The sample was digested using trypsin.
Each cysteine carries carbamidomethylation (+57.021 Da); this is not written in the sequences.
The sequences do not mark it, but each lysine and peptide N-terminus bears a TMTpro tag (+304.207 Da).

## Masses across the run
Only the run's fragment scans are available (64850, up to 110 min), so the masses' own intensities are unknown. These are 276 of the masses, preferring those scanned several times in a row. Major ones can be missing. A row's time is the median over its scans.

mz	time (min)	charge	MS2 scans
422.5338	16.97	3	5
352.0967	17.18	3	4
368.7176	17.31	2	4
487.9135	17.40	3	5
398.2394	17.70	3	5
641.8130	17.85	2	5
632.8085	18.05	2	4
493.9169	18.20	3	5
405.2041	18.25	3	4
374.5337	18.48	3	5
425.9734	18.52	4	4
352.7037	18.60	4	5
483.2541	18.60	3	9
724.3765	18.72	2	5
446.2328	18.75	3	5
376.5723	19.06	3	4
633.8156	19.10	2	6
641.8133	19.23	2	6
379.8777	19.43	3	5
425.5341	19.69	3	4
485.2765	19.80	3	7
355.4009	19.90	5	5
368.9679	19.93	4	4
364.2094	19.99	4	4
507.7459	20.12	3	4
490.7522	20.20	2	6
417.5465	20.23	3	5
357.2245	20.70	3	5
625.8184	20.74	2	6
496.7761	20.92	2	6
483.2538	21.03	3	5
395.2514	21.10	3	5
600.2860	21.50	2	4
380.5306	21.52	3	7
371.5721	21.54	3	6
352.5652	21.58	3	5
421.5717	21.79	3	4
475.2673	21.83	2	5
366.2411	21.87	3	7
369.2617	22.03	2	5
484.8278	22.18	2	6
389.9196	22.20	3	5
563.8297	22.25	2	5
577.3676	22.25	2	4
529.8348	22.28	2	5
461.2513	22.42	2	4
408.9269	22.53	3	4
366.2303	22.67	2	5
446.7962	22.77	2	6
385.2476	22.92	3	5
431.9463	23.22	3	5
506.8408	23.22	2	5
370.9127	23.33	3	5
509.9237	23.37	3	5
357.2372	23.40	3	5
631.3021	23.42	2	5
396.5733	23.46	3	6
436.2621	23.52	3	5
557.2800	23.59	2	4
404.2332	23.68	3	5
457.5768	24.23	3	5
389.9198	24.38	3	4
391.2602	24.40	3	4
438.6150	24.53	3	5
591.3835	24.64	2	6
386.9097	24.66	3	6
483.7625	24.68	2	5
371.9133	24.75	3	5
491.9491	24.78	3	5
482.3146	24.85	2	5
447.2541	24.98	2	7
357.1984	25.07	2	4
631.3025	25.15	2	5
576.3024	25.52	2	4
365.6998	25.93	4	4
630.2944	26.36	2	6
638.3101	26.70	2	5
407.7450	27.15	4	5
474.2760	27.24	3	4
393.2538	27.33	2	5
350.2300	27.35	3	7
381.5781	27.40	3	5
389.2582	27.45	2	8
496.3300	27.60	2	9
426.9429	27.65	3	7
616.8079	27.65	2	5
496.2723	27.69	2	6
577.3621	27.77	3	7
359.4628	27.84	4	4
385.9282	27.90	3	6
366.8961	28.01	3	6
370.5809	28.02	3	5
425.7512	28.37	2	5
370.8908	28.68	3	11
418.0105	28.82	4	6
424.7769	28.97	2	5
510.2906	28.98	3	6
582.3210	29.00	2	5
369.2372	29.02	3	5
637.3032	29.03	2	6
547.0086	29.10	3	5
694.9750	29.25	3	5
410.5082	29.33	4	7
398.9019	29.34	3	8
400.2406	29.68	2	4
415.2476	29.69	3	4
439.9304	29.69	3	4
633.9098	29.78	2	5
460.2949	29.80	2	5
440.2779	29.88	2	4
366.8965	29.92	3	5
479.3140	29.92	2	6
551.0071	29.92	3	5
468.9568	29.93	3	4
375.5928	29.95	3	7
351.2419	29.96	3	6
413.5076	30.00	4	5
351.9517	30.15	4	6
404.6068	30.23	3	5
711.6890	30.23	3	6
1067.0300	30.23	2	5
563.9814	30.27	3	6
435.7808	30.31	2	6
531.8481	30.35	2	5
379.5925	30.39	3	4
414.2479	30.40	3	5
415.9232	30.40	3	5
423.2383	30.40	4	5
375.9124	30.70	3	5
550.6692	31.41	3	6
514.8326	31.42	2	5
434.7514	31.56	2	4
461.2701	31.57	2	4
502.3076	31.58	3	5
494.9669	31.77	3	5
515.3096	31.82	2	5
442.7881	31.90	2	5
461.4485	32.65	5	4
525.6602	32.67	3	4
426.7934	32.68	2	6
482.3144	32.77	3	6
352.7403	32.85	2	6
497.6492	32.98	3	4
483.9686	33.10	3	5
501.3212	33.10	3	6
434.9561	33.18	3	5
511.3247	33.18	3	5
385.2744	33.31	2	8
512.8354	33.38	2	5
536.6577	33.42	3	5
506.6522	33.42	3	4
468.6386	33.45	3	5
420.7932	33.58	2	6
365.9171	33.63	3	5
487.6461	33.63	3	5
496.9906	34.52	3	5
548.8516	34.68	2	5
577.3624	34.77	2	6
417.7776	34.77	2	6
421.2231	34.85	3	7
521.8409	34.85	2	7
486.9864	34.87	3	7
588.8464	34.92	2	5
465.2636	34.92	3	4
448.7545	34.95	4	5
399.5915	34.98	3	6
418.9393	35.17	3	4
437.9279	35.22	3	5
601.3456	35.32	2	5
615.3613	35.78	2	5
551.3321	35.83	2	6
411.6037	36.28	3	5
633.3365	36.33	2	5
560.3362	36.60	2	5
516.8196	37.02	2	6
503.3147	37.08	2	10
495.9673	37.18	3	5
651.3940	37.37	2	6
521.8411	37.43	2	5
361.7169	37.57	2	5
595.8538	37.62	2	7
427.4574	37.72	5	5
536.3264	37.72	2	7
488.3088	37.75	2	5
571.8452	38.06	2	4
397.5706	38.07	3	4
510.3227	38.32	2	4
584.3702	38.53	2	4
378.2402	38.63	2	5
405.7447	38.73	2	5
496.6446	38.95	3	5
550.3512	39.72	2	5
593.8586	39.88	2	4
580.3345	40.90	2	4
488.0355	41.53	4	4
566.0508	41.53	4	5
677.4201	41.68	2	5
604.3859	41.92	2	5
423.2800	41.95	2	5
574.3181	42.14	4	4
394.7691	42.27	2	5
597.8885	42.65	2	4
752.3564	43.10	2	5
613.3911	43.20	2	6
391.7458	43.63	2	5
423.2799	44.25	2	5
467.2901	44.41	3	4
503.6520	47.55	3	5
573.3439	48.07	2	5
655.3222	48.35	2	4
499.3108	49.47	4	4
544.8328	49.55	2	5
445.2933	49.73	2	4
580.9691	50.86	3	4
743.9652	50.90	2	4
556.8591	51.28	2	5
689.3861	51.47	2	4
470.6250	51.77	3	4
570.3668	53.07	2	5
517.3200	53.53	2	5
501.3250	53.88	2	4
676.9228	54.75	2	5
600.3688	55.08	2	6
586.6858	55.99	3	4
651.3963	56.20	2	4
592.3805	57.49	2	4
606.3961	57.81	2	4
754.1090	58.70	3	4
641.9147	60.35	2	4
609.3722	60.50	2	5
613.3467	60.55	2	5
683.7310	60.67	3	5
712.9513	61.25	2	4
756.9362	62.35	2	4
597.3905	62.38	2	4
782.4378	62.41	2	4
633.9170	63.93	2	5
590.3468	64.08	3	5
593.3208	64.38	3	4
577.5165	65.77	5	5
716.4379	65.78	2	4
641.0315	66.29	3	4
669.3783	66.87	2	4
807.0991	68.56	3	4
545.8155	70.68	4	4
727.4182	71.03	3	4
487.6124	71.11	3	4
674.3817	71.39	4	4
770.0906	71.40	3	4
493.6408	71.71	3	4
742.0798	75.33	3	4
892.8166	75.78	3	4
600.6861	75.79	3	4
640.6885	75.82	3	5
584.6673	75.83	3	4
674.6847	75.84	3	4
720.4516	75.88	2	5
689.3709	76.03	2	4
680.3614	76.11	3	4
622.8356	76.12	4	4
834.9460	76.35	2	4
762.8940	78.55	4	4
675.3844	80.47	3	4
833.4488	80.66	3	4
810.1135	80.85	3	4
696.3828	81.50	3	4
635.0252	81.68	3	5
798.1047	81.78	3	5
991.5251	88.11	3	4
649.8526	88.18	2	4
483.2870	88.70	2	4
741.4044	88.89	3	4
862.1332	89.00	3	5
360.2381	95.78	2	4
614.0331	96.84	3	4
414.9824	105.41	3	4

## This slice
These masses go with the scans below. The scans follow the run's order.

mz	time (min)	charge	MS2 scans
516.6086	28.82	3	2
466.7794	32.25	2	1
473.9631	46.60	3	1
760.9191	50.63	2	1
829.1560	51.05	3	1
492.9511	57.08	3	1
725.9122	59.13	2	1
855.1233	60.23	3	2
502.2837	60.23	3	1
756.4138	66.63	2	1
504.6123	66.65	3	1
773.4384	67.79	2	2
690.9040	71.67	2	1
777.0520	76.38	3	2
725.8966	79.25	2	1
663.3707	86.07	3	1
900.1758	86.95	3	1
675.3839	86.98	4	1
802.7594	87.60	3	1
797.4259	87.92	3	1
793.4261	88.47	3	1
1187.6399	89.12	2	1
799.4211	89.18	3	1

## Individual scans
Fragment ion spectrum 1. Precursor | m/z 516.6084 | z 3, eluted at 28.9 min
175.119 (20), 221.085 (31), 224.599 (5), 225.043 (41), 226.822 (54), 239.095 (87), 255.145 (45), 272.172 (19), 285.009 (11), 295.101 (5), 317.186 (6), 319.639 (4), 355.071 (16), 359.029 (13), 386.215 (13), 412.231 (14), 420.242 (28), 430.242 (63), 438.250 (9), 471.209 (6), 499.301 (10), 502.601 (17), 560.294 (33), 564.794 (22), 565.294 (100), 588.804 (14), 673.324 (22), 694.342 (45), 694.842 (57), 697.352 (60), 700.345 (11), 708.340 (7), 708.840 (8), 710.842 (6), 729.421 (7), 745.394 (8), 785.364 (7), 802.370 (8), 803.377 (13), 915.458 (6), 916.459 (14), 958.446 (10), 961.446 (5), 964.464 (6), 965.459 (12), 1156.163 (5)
Likeliest peptide: DGRIEQDGTPR
Confidence in the match: 99%
Competing matches: none in contention
Fragment assignments: 175.119 (y_1), 255.145 (y_2-NH3), 272.172 (y_2), 317.186 (b_3++), 412.231 (y_4-H2O), 420.242 (b_1), 430.242 (y_4), 438.250 (b_5++), 564.794 (y_10++), 673.324 (y_6), 729.421 (b_4-NH3), 802.370 (y_7), 915.458 (y_8)

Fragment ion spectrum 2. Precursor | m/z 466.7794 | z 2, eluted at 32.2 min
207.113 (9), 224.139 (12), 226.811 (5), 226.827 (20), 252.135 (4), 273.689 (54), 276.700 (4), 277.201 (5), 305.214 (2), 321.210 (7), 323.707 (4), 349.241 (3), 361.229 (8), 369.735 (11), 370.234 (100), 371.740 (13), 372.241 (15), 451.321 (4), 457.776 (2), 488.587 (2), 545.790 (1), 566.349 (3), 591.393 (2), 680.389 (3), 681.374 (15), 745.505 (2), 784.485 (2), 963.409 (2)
Likeliest peptide: no reliable match

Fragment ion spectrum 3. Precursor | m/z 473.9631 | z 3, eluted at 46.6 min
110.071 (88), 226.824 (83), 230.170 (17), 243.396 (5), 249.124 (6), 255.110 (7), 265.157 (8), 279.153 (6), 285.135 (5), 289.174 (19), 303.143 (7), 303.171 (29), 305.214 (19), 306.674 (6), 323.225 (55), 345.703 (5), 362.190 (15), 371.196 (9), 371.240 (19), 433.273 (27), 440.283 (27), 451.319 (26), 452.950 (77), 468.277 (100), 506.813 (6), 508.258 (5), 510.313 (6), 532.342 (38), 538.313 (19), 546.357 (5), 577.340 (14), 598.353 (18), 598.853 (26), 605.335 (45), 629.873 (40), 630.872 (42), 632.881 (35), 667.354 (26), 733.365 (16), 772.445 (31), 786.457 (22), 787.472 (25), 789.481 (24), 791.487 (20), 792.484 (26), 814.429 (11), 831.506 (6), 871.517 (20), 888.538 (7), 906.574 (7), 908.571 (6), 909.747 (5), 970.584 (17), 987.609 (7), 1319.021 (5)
Likeliest peptide: QVVVYRPVR
Confidence in the match: 85%
Competing matches: none in contention
Fragment assignments: 305.214 (cleaved tag), 345.703 (y_5++), 371.240 (y_3), 433.273 (b_1), 510.313 (y_4-NH3), 532.342 (b_2), 772.445 (y_6-NH3), 871.517 (y_7-NH3), 888.538 (y_7), 970.584 (y_8-NH3), 987.609 (y_8)

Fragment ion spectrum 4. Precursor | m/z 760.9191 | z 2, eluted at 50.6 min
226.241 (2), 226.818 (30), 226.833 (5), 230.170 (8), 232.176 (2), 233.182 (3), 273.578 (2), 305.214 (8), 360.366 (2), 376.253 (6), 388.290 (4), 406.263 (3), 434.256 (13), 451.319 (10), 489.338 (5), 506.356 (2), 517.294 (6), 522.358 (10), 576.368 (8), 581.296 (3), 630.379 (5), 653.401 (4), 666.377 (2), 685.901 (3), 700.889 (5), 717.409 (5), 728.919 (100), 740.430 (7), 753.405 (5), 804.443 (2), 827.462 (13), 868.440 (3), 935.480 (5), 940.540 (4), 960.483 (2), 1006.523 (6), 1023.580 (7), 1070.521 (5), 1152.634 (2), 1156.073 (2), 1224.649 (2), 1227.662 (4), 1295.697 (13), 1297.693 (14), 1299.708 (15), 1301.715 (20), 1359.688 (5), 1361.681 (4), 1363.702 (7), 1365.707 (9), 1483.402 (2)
Likeliest peptide: EM[Oxidation]ISSMAK
Confidence in the match: 99%
Competing matches: none in contention
Fragment assignments: 305.214 (cleaved tag), 406.263 (a_1), 434.256 (b_1), 451.319 (y_1), 517.294 (b_2-CH4SO), 522.358 (y_2), 581.296 (b_2), 630.379 (b_3-CH4SO), 653.401 (y_3), 666.377 (a_3), 717.409 (b_4-CH4SO), 728.919 (prec-CH4SO++), 740.430 (y_4), 804.443 (b_5-CH4SO), 827.462 (y_5), 868.440 (b_5), 935.480 (b_6-CH4SO), 940.540 (y_6), 1006.523 (b_7-CH4SO), 1023.580 (y_7-CH4SO), 1070.521 (b_7)

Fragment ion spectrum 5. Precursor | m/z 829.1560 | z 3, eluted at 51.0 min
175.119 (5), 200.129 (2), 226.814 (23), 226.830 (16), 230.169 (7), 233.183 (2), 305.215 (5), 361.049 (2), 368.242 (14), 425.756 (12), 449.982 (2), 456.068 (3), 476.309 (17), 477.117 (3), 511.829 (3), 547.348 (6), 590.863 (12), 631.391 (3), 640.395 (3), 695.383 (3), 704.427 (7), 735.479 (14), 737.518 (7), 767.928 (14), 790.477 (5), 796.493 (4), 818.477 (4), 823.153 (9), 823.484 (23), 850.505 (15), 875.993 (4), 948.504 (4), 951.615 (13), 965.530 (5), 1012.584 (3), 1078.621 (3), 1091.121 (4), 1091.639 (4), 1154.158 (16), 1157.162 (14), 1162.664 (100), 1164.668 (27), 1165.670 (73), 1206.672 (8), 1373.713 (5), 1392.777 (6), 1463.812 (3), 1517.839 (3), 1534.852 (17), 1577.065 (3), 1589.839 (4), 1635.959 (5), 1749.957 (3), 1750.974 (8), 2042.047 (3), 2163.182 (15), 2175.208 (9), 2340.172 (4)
Likeliest peptide: KVDAASVQLDDKQR
Confidence in the match: 99%
Competing matches: none in contention
Fragment assignments: 175.119 (y_1), 305.215 (cleaved tag), 368.242 (y_3++), 425.756 (y_4++), 476.309 (b_3++), 511.829 (b_4++), 547.348 (b_5++), 590.863 (b_6++), 631.391 (b_7-H2O++), 640.395 (b_7++), 704.427 (b_8++), 735.479 (y_3), 737.518 (b_1), 767.928 (y_11++), 818.477 (b_10++), 823.153 (prec-H2O+++), 823.484 (prec-NH3+++), 850.505 (y_4), 875.993 (b_11++), 948.504 (y_5-NH3), 951.615 (b_3), 965.530 (y_5), 1078.621 (y_6), 1206.672 (y_7), 1392.777 (y_9), 1463.812 (y_10), 1517.839 (y_11-NH3), 1534.852 (y_11), 1635.959 (b_10), 1750.974 (b_11)

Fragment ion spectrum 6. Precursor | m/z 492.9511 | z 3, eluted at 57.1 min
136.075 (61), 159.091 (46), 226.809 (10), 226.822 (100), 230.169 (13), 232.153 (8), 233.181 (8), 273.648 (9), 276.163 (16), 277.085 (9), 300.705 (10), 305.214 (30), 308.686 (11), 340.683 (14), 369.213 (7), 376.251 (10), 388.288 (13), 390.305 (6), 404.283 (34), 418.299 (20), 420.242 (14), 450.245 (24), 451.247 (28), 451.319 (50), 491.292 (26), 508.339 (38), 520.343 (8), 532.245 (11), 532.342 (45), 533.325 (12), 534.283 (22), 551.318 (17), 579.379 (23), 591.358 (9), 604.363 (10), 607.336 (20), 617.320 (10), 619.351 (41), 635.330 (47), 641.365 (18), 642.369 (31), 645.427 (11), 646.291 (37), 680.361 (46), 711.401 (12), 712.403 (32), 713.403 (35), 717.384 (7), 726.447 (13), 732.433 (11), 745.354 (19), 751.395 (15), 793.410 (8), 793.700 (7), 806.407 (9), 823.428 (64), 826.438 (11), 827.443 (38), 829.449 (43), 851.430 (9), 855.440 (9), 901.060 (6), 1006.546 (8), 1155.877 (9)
Likeliest peptide: VM[Oxidation]EAFAGK
Confidence in the match: 99%
Competing matches: none in contention
Fragment assignments: 305.214 (cleaved tag), 404.283 (b_1), 451.319 (y_1), 508.339 (y_2), 551.318 (b_2), 579.379 (y_3), 680.361 (b_3), 726.447 (y_4), 751.395 (b_4)

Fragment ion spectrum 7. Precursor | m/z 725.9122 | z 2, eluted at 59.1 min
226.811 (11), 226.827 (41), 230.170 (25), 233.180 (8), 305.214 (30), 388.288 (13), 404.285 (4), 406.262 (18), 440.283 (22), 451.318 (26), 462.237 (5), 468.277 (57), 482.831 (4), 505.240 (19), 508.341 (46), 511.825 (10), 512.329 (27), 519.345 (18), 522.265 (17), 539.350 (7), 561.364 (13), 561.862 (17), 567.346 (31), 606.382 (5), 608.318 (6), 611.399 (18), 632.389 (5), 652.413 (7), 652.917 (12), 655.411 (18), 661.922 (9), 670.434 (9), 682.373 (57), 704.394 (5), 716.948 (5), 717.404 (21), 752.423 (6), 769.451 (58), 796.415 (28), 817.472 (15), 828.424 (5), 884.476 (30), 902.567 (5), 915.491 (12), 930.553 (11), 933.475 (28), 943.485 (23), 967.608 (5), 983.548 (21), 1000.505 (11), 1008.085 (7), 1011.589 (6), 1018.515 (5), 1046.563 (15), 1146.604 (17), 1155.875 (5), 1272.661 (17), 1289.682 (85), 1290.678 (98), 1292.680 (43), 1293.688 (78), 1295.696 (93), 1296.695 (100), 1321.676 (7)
Likeliest peptide: YVDNFGK
Confidence in the match: 99%
Competing matches: none in contention
Fragment assignments: 305.214 (cleaved tag), 440.283 (a_1), 451.318 (y_1), 468.277 (b_1), 508.341 (y_2), 539.350 (a_2), 567.346 (b_2), 655.411 (y_3), 682.373 (b_3), 717.404 (prec-NH3++), 752.423 (y_4-NH3), 769.451 (y_4), 796.415 (b_4), 884.476 (y_5), 915.491 (a_5), 943.485 (b_5), 983.548 (y_6), 1000.505 (b_6)

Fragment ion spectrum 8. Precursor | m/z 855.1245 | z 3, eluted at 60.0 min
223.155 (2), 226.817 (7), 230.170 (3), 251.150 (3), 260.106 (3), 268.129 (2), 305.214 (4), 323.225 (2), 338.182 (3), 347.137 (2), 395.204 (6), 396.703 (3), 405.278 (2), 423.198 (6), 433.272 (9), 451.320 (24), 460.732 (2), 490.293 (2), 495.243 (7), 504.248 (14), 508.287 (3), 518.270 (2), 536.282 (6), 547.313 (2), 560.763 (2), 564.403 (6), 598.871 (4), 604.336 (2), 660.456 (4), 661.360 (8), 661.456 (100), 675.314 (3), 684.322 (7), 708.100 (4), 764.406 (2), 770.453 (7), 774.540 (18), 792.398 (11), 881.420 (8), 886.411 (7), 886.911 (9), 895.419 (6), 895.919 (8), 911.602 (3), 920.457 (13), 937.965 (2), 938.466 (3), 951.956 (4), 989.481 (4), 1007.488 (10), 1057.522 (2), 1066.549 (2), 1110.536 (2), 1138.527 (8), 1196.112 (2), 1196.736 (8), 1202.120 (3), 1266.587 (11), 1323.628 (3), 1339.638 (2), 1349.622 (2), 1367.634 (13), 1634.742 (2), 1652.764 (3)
Likeliest peptide: QGGGGMQSMQTPTSHLPIK
Confidence in the match: 99%
Competing matches: none in contention
Fragment assignments: 223.155 (int. HL-CO), 251.150 (int. HL), 260.106 (int. MQ), 305.214 (cleaved tag), 338.182 (int. SHL), 347.137 (int. MQS), 405.278 (a_1), 423.198 (int. PTSH), 433.272 (b_1), 451.320 (y_1), 490.293 (b_2), 536.282 (int. PTSHL), 547.313 (b_3), 564.403 (y_2), 598.871 (y_8++), 604.336 (b_4), 661.360 (b_5), 661.456 (y_3), 764.406 (a_6), 774.540 (y_4), 792.398 (b_6), 886.411 (b_15-H2O++), 886.911 (b_15-NH3++), 895.419 (b_15++), 895.919 (b_15++ M+1), 911.602 (y_5), 920.457 (b_7), 951.956 (b_16++), 989.481 (b_8-H2O), 1007.488 (b_8), 1110.536 (a_9), 1138.527 (b_9), 1196.736 (y_8), 1266.587 (b_10), 1339.638 (a_11), 1349.622 (b_11-H2O), 1367.634 (b_11), 1634.742 (b_14-H2O), 1652.764 (b_14)

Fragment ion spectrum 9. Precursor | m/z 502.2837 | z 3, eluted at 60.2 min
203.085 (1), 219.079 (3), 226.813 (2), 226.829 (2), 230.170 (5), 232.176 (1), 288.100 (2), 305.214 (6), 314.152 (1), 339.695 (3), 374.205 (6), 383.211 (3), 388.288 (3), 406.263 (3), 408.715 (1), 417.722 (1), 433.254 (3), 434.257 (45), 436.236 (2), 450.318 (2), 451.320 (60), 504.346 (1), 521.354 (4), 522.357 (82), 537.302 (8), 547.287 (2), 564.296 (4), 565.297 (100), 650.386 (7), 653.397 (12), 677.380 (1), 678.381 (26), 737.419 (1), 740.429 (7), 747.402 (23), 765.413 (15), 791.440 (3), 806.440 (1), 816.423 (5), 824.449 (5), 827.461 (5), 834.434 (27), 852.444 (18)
Against scan 4, this peptide measures about 15.99 Da lighter. Shared peaks include scan 4's b_1, y_1, y_2, y_3, y_4 and y_5. Shifted by that mass: scan 4's b_2 to 565.297, b_5 to 852.444.
Likeliest peptide: EMISSMAK
Confidence in the match: 99%
Competing matches: none in contention
Fragment assignments: 203.085 (int. MA), 219.079 (int. SM), 305.214 (cleaved tag), 406.263 (a_1), 434.257 (b_1), 451.320 (y_1), 504.346 (y_2-H2O), 522.357 (y_2), 537.302 (a_2), 547.287 (b_2-H2O), 565.297 (b_2), 650.386 (a_3), 653.397 (y_3), 678.381 (b_3), 737.419 (a_4), 740.429 (y_4), 747.402 (b_4-H2O), 765.413 (b_4), 824.449 (a_5), 827.461 (y_5), 834.434 (b_5-H2O), 852.444 (b_5)

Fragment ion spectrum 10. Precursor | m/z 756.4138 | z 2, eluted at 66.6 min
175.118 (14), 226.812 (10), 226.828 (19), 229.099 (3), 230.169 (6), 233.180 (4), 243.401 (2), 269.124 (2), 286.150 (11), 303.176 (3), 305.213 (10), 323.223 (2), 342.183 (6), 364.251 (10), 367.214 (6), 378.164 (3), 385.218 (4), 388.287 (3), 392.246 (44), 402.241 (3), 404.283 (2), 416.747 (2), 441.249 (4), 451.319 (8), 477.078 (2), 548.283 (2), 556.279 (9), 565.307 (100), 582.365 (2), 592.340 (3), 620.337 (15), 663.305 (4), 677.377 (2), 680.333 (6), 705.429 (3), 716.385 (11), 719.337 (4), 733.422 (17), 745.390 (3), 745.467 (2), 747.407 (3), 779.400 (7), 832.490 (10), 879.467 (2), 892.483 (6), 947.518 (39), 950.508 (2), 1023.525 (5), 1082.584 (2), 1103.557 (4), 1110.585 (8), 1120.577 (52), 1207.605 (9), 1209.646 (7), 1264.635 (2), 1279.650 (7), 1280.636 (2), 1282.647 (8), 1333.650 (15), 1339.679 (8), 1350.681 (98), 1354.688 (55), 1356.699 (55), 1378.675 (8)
Likeliest peptide: SPMLVDYVQR
Confidence in the match: 99%
Competing matches: none in contention
Fragment assignments: 175.118 (y_1), 229.099 (int. PM), 286.150 (y_2-NH3), 303.176 (y_2), 305.213 (cleaved tag), 342.183 (int. PML), 364.251 (a_1), 378.164 (int. VDY), 385.218 (y_3-NH3), 392.246 (b_1), 402.241 (y_3), 441.249 (int. PMLV), 548.283 (y_4-NH3), 556.279 (int. PMLVD), 565.307 (y_4), 592.340 (a_3), 620.337 (b_3), 663.305 (y_5-NH3), 680.333 (y_5), 705.429 (a_4), 719.337 (int. PMLVDY), 733.422 (b_4), 747.407 (prec-H2O++), 779.400 (y_6), 832.490 (b_5), 892.483 (y_7), 947.518 (b_6), 1023.525 (y_8), 1082.584 (a_7), 1103.557 (y_9-NH3), 1110.585 (b_7), 1120.577 (y_9), 1209.646 (b_8)

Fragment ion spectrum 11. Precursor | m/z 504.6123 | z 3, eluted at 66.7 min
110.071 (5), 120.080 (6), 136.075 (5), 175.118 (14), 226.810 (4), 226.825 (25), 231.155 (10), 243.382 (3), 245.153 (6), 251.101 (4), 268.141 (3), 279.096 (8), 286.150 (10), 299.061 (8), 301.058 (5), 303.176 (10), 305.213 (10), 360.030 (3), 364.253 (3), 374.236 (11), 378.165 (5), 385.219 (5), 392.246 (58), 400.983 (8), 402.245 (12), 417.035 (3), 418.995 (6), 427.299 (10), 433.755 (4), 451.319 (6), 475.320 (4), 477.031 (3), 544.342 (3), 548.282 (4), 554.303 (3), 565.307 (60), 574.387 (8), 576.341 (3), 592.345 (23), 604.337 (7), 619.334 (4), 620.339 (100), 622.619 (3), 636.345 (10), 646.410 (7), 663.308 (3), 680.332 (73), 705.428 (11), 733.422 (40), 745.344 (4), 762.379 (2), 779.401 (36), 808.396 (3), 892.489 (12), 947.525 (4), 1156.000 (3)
The same neutral mass as scan 10, at another charge and at about the same time. Shared peaks include that scan's b_6, y_1, y_2, y_3, y_4, y_5, y_6 and y_7.
Likeliest peptide: SPMLVDYVQR
Confidence in the match: 99%
Competing matches: none in contention
Fragment assignments: 136.075 (imm. Y), 175.118 (y_1), 251.101 (int. DY-CO), 279.096 (int. DY), 286.150 (y_2-NH3), 303.176 (y_2), 305.213 (cleaved tag), 364.253 (a_1), 378.165 (int. VDY), 385.219 (y_3-NH3), 392.246 (b_1), 402.245 (y_3), 548.282 (y_4-NH3), 565.307 (y_4), 592.345 (a_3), 620.339 (b_3), 663.308 (y_5-NH3), 680.332 (y_5), 705.428 (a_4), 733.422 (b_4), 762.379 (y_6-NH3), 779.401 (y_6), 892.489 (y_7), 947.525 (b_6)

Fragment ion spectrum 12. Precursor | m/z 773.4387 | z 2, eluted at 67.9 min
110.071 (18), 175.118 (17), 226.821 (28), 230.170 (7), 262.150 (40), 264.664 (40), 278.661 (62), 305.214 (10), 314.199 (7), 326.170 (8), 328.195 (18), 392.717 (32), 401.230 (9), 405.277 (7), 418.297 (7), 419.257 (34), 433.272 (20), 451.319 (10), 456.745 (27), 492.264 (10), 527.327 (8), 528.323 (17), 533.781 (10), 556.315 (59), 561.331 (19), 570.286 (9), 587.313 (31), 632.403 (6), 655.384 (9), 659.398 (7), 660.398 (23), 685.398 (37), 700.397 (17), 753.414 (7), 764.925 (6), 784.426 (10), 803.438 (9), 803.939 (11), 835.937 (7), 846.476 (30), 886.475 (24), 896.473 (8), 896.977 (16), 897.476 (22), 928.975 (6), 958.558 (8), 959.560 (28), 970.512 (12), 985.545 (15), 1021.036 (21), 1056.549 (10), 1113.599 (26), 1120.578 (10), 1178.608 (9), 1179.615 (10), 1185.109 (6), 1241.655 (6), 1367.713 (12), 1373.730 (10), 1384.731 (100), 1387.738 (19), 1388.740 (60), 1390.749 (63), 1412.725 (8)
Likeliest peptide: QQVWLPVESR
Confidence in the match: 99%
Competing matches: none in contention
Fragment assignments: 175.118 (y_1), 262.150 (y_2), 305.214 (cleaved tag), 326.170 (int. PVE), 405.277 (a_1), 433.272 (b_1), 561.331 (b_2), 570.286 (y_5-NH3), 587.313 (y_5), 632.403 (a_3), 660.398 (b_3), 700.397 (y_6), 764.925 (prec-NH3++), 846.476 (b_4), 886.475 (y_7), 959.560 (b_5), 985.545 (y_8), 1113.599 (y_9)
Probable second peptide in the scan: GGHVEQATFWTGLRPM[Oxidation]TPDGTPVVGR/4 at m/z 772.40, with 419.257 (b_2), 527.327 (y_5), 556.315 (b_3), 655.384 (b_4), 685.398 (y_7), 784.426 (b_5), 897.476 (y_9)

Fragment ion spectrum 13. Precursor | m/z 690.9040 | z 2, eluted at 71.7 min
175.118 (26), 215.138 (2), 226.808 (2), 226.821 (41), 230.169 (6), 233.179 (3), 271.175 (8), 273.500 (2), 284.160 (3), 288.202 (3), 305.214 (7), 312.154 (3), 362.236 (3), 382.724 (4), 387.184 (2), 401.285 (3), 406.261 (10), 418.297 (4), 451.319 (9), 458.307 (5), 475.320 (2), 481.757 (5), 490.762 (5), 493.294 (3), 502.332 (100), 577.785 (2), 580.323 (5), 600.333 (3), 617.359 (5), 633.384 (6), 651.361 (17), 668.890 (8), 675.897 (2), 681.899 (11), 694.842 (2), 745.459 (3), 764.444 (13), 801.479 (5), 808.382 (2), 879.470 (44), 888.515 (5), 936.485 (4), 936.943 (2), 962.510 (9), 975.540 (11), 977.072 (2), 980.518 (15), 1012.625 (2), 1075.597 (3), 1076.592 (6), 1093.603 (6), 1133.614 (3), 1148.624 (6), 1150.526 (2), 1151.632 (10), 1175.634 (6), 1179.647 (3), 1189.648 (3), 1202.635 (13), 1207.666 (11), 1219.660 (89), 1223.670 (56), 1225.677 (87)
Likeliest peptide: TSSALDTLLR
Confidence in the match: 99%
Competing matches: none in contention
Fragment assignments: 175.118 (y_1), 215.138 (int. TL), 271.175 (y_2-NH3), 288.202 (y_2), 305.214 (cleaved tag), 387.184 (int. SALD), 401.285 (y_3), 406.261 (b_1), 493.294 (b_2), 502.332 (y_4), 580.323 (b_3), 600.333 (y_5-NH3), 617.359 (y_5), 651.361 (b_4), 681.899 (prec-H2O++), 764.444 (b_5), 801.479 (y_7), 879.470 (b_6), 888.515 (y_8), 962.510 (b_7-H2O), 975.540 (y_9), 980.518 (b_7), 1075.597 (b_8-H2O), 1093.603 (b_8)

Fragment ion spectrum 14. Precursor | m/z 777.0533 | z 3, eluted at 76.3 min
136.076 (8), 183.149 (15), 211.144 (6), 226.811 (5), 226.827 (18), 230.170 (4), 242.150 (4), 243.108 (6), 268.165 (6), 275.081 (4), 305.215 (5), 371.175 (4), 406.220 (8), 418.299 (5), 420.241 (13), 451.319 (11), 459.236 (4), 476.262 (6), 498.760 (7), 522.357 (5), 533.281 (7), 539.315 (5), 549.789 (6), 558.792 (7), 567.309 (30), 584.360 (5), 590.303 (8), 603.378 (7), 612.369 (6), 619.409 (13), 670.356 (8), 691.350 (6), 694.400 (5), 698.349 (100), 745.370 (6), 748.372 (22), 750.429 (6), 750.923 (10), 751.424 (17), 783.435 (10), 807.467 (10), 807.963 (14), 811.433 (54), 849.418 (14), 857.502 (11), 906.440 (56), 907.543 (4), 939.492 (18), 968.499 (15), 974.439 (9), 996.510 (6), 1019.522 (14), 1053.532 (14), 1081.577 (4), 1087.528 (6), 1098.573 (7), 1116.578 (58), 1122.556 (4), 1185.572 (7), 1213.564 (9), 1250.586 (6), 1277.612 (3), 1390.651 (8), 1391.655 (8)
Likeliest peptide: DFMIQGGCPLGTGTGGPGFR
Confidence in the match: 99%
Competing matches: none in contention
Fragment assignments: 183.149 (int. PL-CO), 211.144 (int. PL), 242.150 (int. IQ), 243.108 (int. QGG), 268.165 (int. PLG), 275.081 (int. GGC), 305.215 (cleaved tag), 371.175 (int. CPL), 420.241 (b_1), 459.236 (y_4-NH3), 476.262 (y_4), 533.281 (y_5), 539.315 (a_2), 549.789 (y_12-H2O++), 558.792 (y_12++), 567.309 (b_2), 590.303 (y_6), 670.356 (a_3), 691.350 (y_7), 698.349 (b_3), 748.372 (y_8), 783.435 (a_4), 811.433 (b_4), 849.418 (y_9), 906.440 (y_10), 939.492 (b_5), 996.510 (b_6), 1019.522 (y_11), 1053.532 (b_7), 1098.573 (y_12-H2O), 1116.578 (y_12), 1185.572 (a_8), 1213.564 (b_8), 1390.651 (y_15), 1391.655 (y_15 M+1)
Probable second peptide in the scan: IANYSDIYINDAFGASHR/3 at m/z 777.73, with 603.378 (b_3), 745.370 (y_7), 968.499 (b_6), 974.439 (y_9), 1081.577 (b_7), 1087.528 (y_10), 1250.586 (y_11)

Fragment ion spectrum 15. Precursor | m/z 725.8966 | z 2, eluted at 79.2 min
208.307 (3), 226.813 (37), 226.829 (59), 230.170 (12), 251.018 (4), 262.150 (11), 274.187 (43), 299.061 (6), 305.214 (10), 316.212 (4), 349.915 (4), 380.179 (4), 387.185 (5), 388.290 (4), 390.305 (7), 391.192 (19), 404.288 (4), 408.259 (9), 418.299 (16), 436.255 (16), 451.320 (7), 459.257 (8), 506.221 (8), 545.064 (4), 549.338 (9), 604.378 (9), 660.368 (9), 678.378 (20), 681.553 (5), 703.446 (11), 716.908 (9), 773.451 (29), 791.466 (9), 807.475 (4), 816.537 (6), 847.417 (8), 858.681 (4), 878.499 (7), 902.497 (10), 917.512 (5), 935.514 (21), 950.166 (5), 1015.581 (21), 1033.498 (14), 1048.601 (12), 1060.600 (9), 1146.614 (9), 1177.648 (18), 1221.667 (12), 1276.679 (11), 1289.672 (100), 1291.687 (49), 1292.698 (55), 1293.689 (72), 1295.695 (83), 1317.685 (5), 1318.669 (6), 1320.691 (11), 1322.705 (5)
Likeliest peptide: LWVLEDESR
Confidence in the match: 90%
Competing matches: none in contention
Fragment assignments: 262.150 (y_2), 305.214 (cleaved tag), 390.305 (a_1), 391.192 (y_3), 418.299 (b_1), 506.221 (y_4), 604.378 (b_2), 703.446 (b_3), 816.537 (b_4), 847.417 (y_7), 1033.498 (y_8), 1060.600 (b_6), 1276.679 (b_8)
Probable second peptide in the scan: MIELSGLEVR/2 at m/z 725.92, with 274.187 (y_2), 549.338 (b_2), 660.368 (y_6), 678.378 (b_3), 773.451 (y_7), 791.466 (b_4), 878.499 (b_5), 902.497 (y_8), 935.514 (b_6), 1015.581 (y_9), 1048.601 (b_7), 1177.648 (b_8)

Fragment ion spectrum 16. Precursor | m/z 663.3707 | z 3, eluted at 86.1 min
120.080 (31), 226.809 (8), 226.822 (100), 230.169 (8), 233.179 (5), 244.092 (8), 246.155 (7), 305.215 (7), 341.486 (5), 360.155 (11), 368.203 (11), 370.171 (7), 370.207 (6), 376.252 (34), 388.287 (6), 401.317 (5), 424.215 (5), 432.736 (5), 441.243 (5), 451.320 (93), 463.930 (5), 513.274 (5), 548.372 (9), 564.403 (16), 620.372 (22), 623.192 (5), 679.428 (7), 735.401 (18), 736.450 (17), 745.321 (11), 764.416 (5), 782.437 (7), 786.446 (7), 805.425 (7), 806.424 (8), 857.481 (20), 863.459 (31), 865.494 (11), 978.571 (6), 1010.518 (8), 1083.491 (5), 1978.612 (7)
Likeliest peptide: APFDQFLEGDIK
Confidence in the match: 99%
Competing matches: none in contention
Fragment assignments: 120.080 (imm. F), 244.092 (int. DQ), 305.215 (cleaved tag), 360.155 (int. PFD), 376.252 (b_1), 451.320 (y_1), 564.403 (y_2), 620.372 (b_3), 679.428 (y_3), 735.401 (b_4), 736.450 (y_4), 863.459 (b_5), 865.494 (y_5), 978.571 (y_6), 1010.518 (b_6)

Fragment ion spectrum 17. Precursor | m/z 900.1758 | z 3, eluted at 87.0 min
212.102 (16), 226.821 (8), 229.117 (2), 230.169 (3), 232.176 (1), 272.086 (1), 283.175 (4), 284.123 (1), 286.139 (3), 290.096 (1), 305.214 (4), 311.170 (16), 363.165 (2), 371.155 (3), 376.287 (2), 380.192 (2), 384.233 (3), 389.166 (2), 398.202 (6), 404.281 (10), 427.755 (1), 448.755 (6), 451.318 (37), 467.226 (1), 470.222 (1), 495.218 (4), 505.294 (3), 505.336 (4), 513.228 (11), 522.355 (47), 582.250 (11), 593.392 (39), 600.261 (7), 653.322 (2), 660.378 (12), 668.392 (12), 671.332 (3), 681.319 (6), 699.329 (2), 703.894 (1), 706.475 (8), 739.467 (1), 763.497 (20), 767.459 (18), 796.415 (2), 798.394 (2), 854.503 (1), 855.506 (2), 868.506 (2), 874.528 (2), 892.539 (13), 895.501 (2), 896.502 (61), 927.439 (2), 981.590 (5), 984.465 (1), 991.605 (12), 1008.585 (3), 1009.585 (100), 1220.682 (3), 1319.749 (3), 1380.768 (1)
Likeliest peptide: VTYVEIPNVSDSVVEGLAAK
Confidence in the match: 99%
Competing matches: none in contention
Fragment assignments: 212.102 (int. PN), 229.117 (int. VE), 272.086 (int. SDS-H2O), 286.139 (int. VEG), 290.096 (int. SDS), 305.214 (cleaved tag), 311.170 (int. PNV), 376.287 (a_1), 389.166 (int. VSDS), 398.202 (int. PNVS), 404.281 (b_1), 451.318 (y_1), 513.228 (int. PNVSD), 522.355 (y_2), 593.392 (y_3), 600.261 (int. PNVSDS), 668.392 (b_3), 706.475 (y_4), 739.467 (a_4), 763.497 (y_5), 767.459 (b_4), 868.506 (a_5), 874.528 (y_6-H2O), 892.539 (y_6), 896.502 (b_5), 981.590 (a_6), 991.605 (y_7), 1009.585 (b_6), 1220.682 (b_8), 1319.749 (b_9)

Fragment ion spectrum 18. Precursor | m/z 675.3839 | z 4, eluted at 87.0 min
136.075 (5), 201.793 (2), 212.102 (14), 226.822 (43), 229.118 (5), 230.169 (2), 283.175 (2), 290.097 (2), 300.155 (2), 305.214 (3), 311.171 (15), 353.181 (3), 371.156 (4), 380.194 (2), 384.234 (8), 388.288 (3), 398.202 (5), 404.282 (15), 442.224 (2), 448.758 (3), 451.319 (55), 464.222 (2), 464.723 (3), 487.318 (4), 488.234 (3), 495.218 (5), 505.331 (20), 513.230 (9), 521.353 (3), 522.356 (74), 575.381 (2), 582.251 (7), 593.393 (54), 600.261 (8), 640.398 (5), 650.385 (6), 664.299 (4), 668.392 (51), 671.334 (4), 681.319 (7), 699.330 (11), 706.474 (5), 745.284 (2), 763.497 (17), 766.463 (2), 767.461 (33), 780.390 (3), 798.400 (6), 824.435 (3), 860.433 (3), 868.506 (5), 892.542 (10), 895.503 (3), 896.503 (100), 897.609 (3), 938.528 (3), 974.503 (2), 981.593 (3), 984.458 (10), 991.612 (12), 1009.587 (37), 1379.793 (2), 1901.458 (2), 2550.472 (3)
Same neutral mass as scan 17, in a different charge state and at about the same time. Recurring here: that scan's b_6, y_1, y_2, y_3, y_4, y_5, y_6 and y_7.
Likeliest peptide: VTYVEIPNVSDSVVEGLAAK
Confidence in the match: 99%
Competing matches: none in contention
Fragment assignments: 136.075 (imm. Y), 212.102 (int. PN), 229.118 (int. VE), 290.097 (int. SDS), 300.155 (int. EGL), 305.214 (cleaved tag), 311.171 (int. PNV), 398.202 (int. PNVS), 404.282 (b_1), 451.319 (y_1), 487.318 (b_2-H2O), 505.331 (b_2), 513.230 (int. PNVSD), 522.356 (y_2), 575.381 (y_3-H2O), 593.393 (y_3), 600.261 (int. PNVSDS), 640.398 (a_3), 650.385 (b_3-H2O), 668.392 (b_3), 706.474 (y_4), 763.497 (y_5), 767.461 (b_4), 868.506 (a_5), 892.542 (y_6), 896.503 (b_5), 981.593 (a_6), 991.612 (y_7), 1009.587 (b_6)

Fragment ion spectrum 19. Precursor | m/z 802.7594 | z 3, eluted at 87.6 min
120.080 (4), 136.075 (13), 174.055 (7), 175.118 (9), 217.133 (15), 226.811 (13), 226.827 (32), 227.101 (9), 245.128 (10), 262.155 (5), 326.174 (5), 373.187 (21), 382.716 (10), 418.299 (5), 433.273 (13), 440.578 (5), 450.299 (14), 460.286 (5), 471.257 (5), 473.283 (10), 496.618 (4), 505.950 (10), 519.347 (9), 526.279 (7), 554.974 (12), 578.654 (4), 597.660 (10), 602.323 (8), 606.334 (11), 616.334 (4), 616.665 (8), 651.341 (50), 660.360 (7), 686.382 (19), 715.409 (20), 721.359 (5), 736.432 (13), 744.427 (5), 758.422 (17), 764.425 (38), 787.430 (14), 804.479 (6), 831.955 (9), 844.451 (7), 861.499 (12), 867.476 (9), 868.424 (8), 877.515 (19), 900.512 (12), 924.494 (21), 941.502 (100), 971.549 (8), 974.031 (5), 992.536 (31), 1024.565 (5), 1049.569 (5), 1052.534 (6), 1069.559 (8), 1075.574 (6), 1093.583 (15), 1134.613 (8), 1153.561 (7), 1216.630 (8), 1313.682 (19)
Likeliest peptide: QW[Dioxidation]IIDTPFQPELENAIR
Confidence in the match: 90%
Competing matches: none in contention
Fragment assignments: 120.080 (imm. F), 175.118 (y_1), 217.133 (int. PF-CO), 227.101 (int. PE), 245.128 (int. PF), 373.187 (int. PFQ), 433.273 (b_1), 471.257 (y_8++), 473.283 (y_4), 526.279 (y_9-H2O++), 602.323 (y_5), 651.341 (b_2), 715.409 (y_6), 736.432 (a_3), 764.425 (b_3), 844.451 (y_7), 877.515 (b_4), 941.502 (y_8), 992.536 (b_5), 1052.534 (y_9-NH3), 1069.559 (y_9), 1075.574 (b_6-H2O), 1093.583 (b_6), 1216.630 (y_10), 1313.682 (y_11)

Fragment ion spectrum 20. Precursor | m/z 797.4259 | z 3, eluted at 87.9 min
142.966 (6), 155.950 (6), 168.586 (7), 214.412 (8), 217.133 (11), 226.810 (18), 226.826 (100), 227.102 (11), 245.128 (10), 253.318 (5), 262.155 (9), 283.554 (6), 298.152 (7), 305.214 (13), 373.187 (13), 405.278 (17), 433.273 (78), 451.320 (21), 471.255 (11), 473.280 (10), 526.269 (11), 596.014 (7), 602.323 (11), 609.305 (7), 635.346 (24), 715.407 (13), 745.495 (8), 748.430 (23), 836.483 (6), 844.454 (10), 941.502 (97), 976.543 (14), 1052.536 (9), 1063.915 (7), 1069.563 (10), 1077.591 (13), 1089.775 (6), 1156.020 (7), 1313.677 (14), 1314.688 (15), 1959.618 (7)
Relative to scan 19, this peptide measures about 16.00 Da lighter. Recurring here: that scan's y_4, y_5, y_6, y_7, y_8, y_8++, y_9 and y_11. Moved by the same mass: scan 19's b_2 to 635.346, b_3 to 748.430, b_5 to 976.543, b_6 to 1077.591.
Likeliest peptide: QW[Oxidation]IIDTPFQPELENAIR
Confidence in the match: 90%
Competing matches: none in contention
Fragment assignments: 217.133 (int. PF-CO), 227.102 (int. PE), 245.128 (int. PF), 305.214 (cleaved tag), 373.187 (int. PFQ), 405.278 (a_1), 433.273 (b_1), 471.255 (y_8++), 473.280 (y_4), 602.323 (y_5), 635.346 (b_2), 715.407 (y_6), 748.430 (b_3), 844.454 (y_7), 941.502 (y_8), 976.543 (b_5), 1052.536 (y_9-NH3), 1069.563 (y_9), 1077.591 (b_6), 1313.677 (y_11), 1314.688 (y_11 M+1)

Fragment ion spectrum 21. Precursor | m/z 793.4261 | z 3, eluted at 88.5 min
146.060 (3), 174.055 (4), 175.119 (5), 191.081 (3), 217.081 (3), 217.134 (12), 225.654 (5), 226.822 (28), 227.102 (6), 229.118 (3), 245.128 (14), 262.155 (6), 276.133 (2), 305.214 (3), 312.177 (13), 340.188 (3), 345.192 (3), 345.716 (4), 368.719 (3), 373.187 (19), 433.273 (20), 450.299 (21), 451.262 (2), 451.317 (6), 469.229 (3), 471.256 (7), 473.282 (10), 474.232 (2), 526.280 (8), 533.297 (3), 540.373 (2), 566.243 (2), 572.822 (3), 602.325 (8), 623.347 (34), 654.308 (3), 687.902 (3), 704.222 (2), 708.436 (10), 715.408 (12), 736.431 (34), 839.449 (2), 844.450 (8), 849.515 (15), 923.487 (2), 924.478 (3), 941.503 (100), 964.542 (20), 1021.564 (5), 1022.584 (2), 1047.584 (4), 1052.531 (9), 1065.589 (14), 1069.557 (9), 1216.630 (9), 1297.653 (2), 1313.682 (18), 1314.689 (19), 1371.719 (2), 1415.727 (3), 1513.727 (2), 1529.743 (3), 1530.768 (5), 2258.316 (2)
Against scan 20, this peptide measures about 12.00 Da lighter. Shared peaks include that scan's y_4, y_5, y_6, y_7, y_8, y_8++, y_9 and y_11. Shifted by that mass: that scan's b_2 to 623.347, b_3 to 736.431, b_5 to 964.542, b_6 to 1065.589.
Likeliest peptide: QW[Trp->Kynurenin]IIDTPFQPELENAIR
Confidence in the match: 90%
Competing matches: none in contention
Fragment assignments: 175.119 (y_1), 217.081 (int. DT), 217.134 (int. PF-CO), 227.102 (int. PE), 229.118 (int. ID), 245.128 (int. PF), 276.133 (int. FQ), 305.214 (cleaved tag), 340.188 (int. PEL), 373.187 (int. PFQ), 433.273 (b_1), 469.229 (int. PELE), 471.256 (y_8++), 473.282 (y_4), 474.232 (int. TPFQ), 526.280 (y_9-H2O++), 602.325 (y_5), 623.347 (b_2), 654.308 (int. PELENA), 708.436 (a_3), 715.408 (y_6), 736.431 (b_3), 844.450 (y_7), 849.515 (b_4), 923.487 (y_8-H2O), 924.478 (y_8-NH3), 941.503 (y_8), 964.542 (b_5), 1047.584 (b_6-H2O), 1052.531 (y_9-NH3), 1065.589 (b_6), 1069.557 (y_9), 1216.630 (y_10), 1313.682 (y_11), 1314.689 (y_11 M+1)

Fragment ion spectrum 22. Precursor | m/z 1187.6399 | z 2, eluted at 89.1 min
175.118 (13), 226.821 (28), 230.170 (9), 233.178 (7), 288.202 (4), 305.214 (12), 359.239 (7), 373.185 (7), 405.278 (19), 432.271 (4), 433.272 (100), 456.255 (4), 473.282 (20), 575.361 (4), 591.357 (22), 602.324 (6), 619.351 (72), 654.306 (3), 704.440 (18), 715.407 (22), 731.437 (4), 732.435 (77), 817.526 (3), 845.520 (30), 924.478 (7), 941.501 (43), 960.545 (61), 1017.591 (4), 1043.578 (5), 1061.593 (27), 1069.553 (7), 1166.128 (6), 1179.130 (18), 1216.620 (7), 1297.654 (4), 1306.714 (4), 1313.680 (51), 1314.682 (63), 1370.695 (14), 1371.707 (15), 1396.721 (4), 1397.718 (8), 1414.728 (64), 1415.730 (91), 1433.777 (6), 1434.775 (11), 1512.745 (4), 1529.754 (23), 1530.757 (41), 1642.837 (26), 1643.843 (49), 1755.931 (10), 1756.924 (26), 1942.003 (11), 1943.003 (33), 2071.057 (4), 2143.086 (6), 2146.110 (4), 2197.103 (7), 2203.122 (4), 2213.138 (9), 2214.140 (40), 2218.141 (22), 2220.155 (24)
Relative to scan 21, this peptide measures about 3.99 Da lighter. Shared peaks include that scan's y_1, y_4, y_5, y_6, y_8, y_9, y_10 and y_11. Moved by the same mass: that scan's b_2 to 619.351, b_3 to 732.435, b_4 to 845.520, b_5 to 960.545, b_6 to 1061.593.
Likeliest peptide: QWIIDTPFQPELENAIR
Confidence in the match: 99%
Competing matches: none in contention
Fragment assignments: 175.118 (y_1), 288.202 (y_2), 305.214 (cleaved tag), 359.239 (y_3), 373.185 (int. PFQ), 405.278 (a_1), 433.272 (b_1), 456.255 (y_4-NH3), 473.282 (y_4), 591.357 (a_2), 602.324 (y_5), 619.351 (b_2), 654.306 (int. PELENA), 704.440 (a_3), 715.407 (y_6), 732.435 (b_3), 817.526 (a_4), 845.520 (b_4), 924.478 (y_8-NH3), 941.501 (y_8), 960.545 (b_5), 1043.578 (b_6-H2O), 1061.593 (b_6), 1069.553 (y_9), 1179.130 (prec-NH3++), 1216.620 (y_10), 1313.680 (y_11), 1314.682 (y_11 M+1), 1396.721 (y_12-H2O), 1414.728 (y_12), 1415.730 (y_12 M+1), 1433.777 (b_9), 1434.775 (b_9 M+1), 1529.754 (y_13), 1530.757 (y_13 M+1), 1642.837 (y_14), 1643.843 (y_14 M+1), 1755.931 (y_15), 1942.003 (y_16)

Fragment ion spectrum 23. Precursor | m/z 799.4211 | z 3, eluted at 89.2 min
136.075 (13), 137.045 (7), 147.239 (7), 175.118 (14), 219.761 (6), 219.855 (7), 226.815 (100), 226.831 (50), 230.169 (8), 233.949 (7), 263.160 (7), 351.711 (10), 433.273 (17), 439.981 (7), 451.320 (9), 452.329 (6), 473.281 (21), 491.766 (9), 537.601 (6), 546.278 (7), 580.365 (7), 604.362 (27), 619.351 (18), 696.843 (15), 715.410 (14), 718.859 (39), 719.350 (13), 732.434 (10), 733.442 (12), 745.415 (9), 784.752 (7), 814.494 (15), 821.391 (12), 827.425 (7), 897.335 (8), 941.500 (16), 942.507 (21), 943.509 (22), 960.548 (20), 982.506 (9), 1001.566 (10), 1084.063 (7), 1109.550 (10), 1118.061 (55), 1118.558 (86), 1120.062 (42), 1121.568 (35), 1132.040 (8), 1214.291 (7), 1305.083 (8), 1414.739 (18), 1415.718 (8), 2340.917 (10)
Against scan 22, the neutral mass is about 21.98 Da heavier. The peaks in common include scan 22's b_1, b_2, b_3, b_5, y_1, y_4 and y_6.
Likeliest peptide: QWIIDTPFQPELENAIR, carrying a sodium ion in place of a proton (+21.982 Da) at an undetermined site
Confidence in the match: 90%
Competing matches: none in contention
Fragment assignments: 175.118 (y_1), 433.273 (b_1), 473.281 (y_4), 546.278 (y_9++), 619.351 (b_2), 715.410 (y_6), 718.859 (y_12++), 732.434 (b_3), 943.509 (b_5-NH3), 960.548 (b_5), 982.506 (y_16++)

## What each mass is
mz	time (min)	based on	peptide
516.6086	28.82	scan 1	DGRIEQDGTPR
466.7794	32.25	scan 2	not assigned
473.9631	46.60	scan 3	QVVVYRPVR
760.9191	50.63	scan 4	EM[Oxidation]ISSMAK
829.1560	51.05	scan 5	KVDAASVQLDDKQR
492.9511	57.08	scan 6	VM[Oxidation]EAFAGK
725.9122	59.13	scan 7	YVDNFGK
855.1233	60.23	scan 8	QGGGGMQSMQTPTSHLPIK
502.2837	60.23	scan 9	EMISSMAK
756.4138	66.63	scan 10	SPMLVDYVQR
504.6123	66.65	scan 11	SPMLVDYVQR
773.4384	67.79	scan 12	QQVWLPVESR
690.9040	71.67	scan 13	TSSALDTLLR
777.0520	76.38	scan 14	DFMIQGGCPLGTGTGGPGFR
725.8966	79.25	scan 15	LWVLEDESR
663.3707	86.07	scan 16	APFDQFLEGDIK
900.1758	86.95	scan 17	VTYVEIPNVSDSVVEGLAAK
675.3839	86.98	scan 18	VTYVEIPNVSDSVVEGLAAK
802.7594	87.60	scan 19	QW[Dioxidation]IIDTPFQPELENAIR
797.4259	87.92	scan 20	QW[Oxidation]IIDTPFQPELENAIR
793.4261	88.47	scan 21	QW[Trp->Kynurenin]IIDTPFQPELENAIR
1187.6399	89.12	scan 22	QWIIDTPFQPELENAIR
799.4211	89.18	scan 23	QWIIDTPFQPELENAIR, carrying a sodium ion in place of a proton (+21.982 Da) at an undetermined site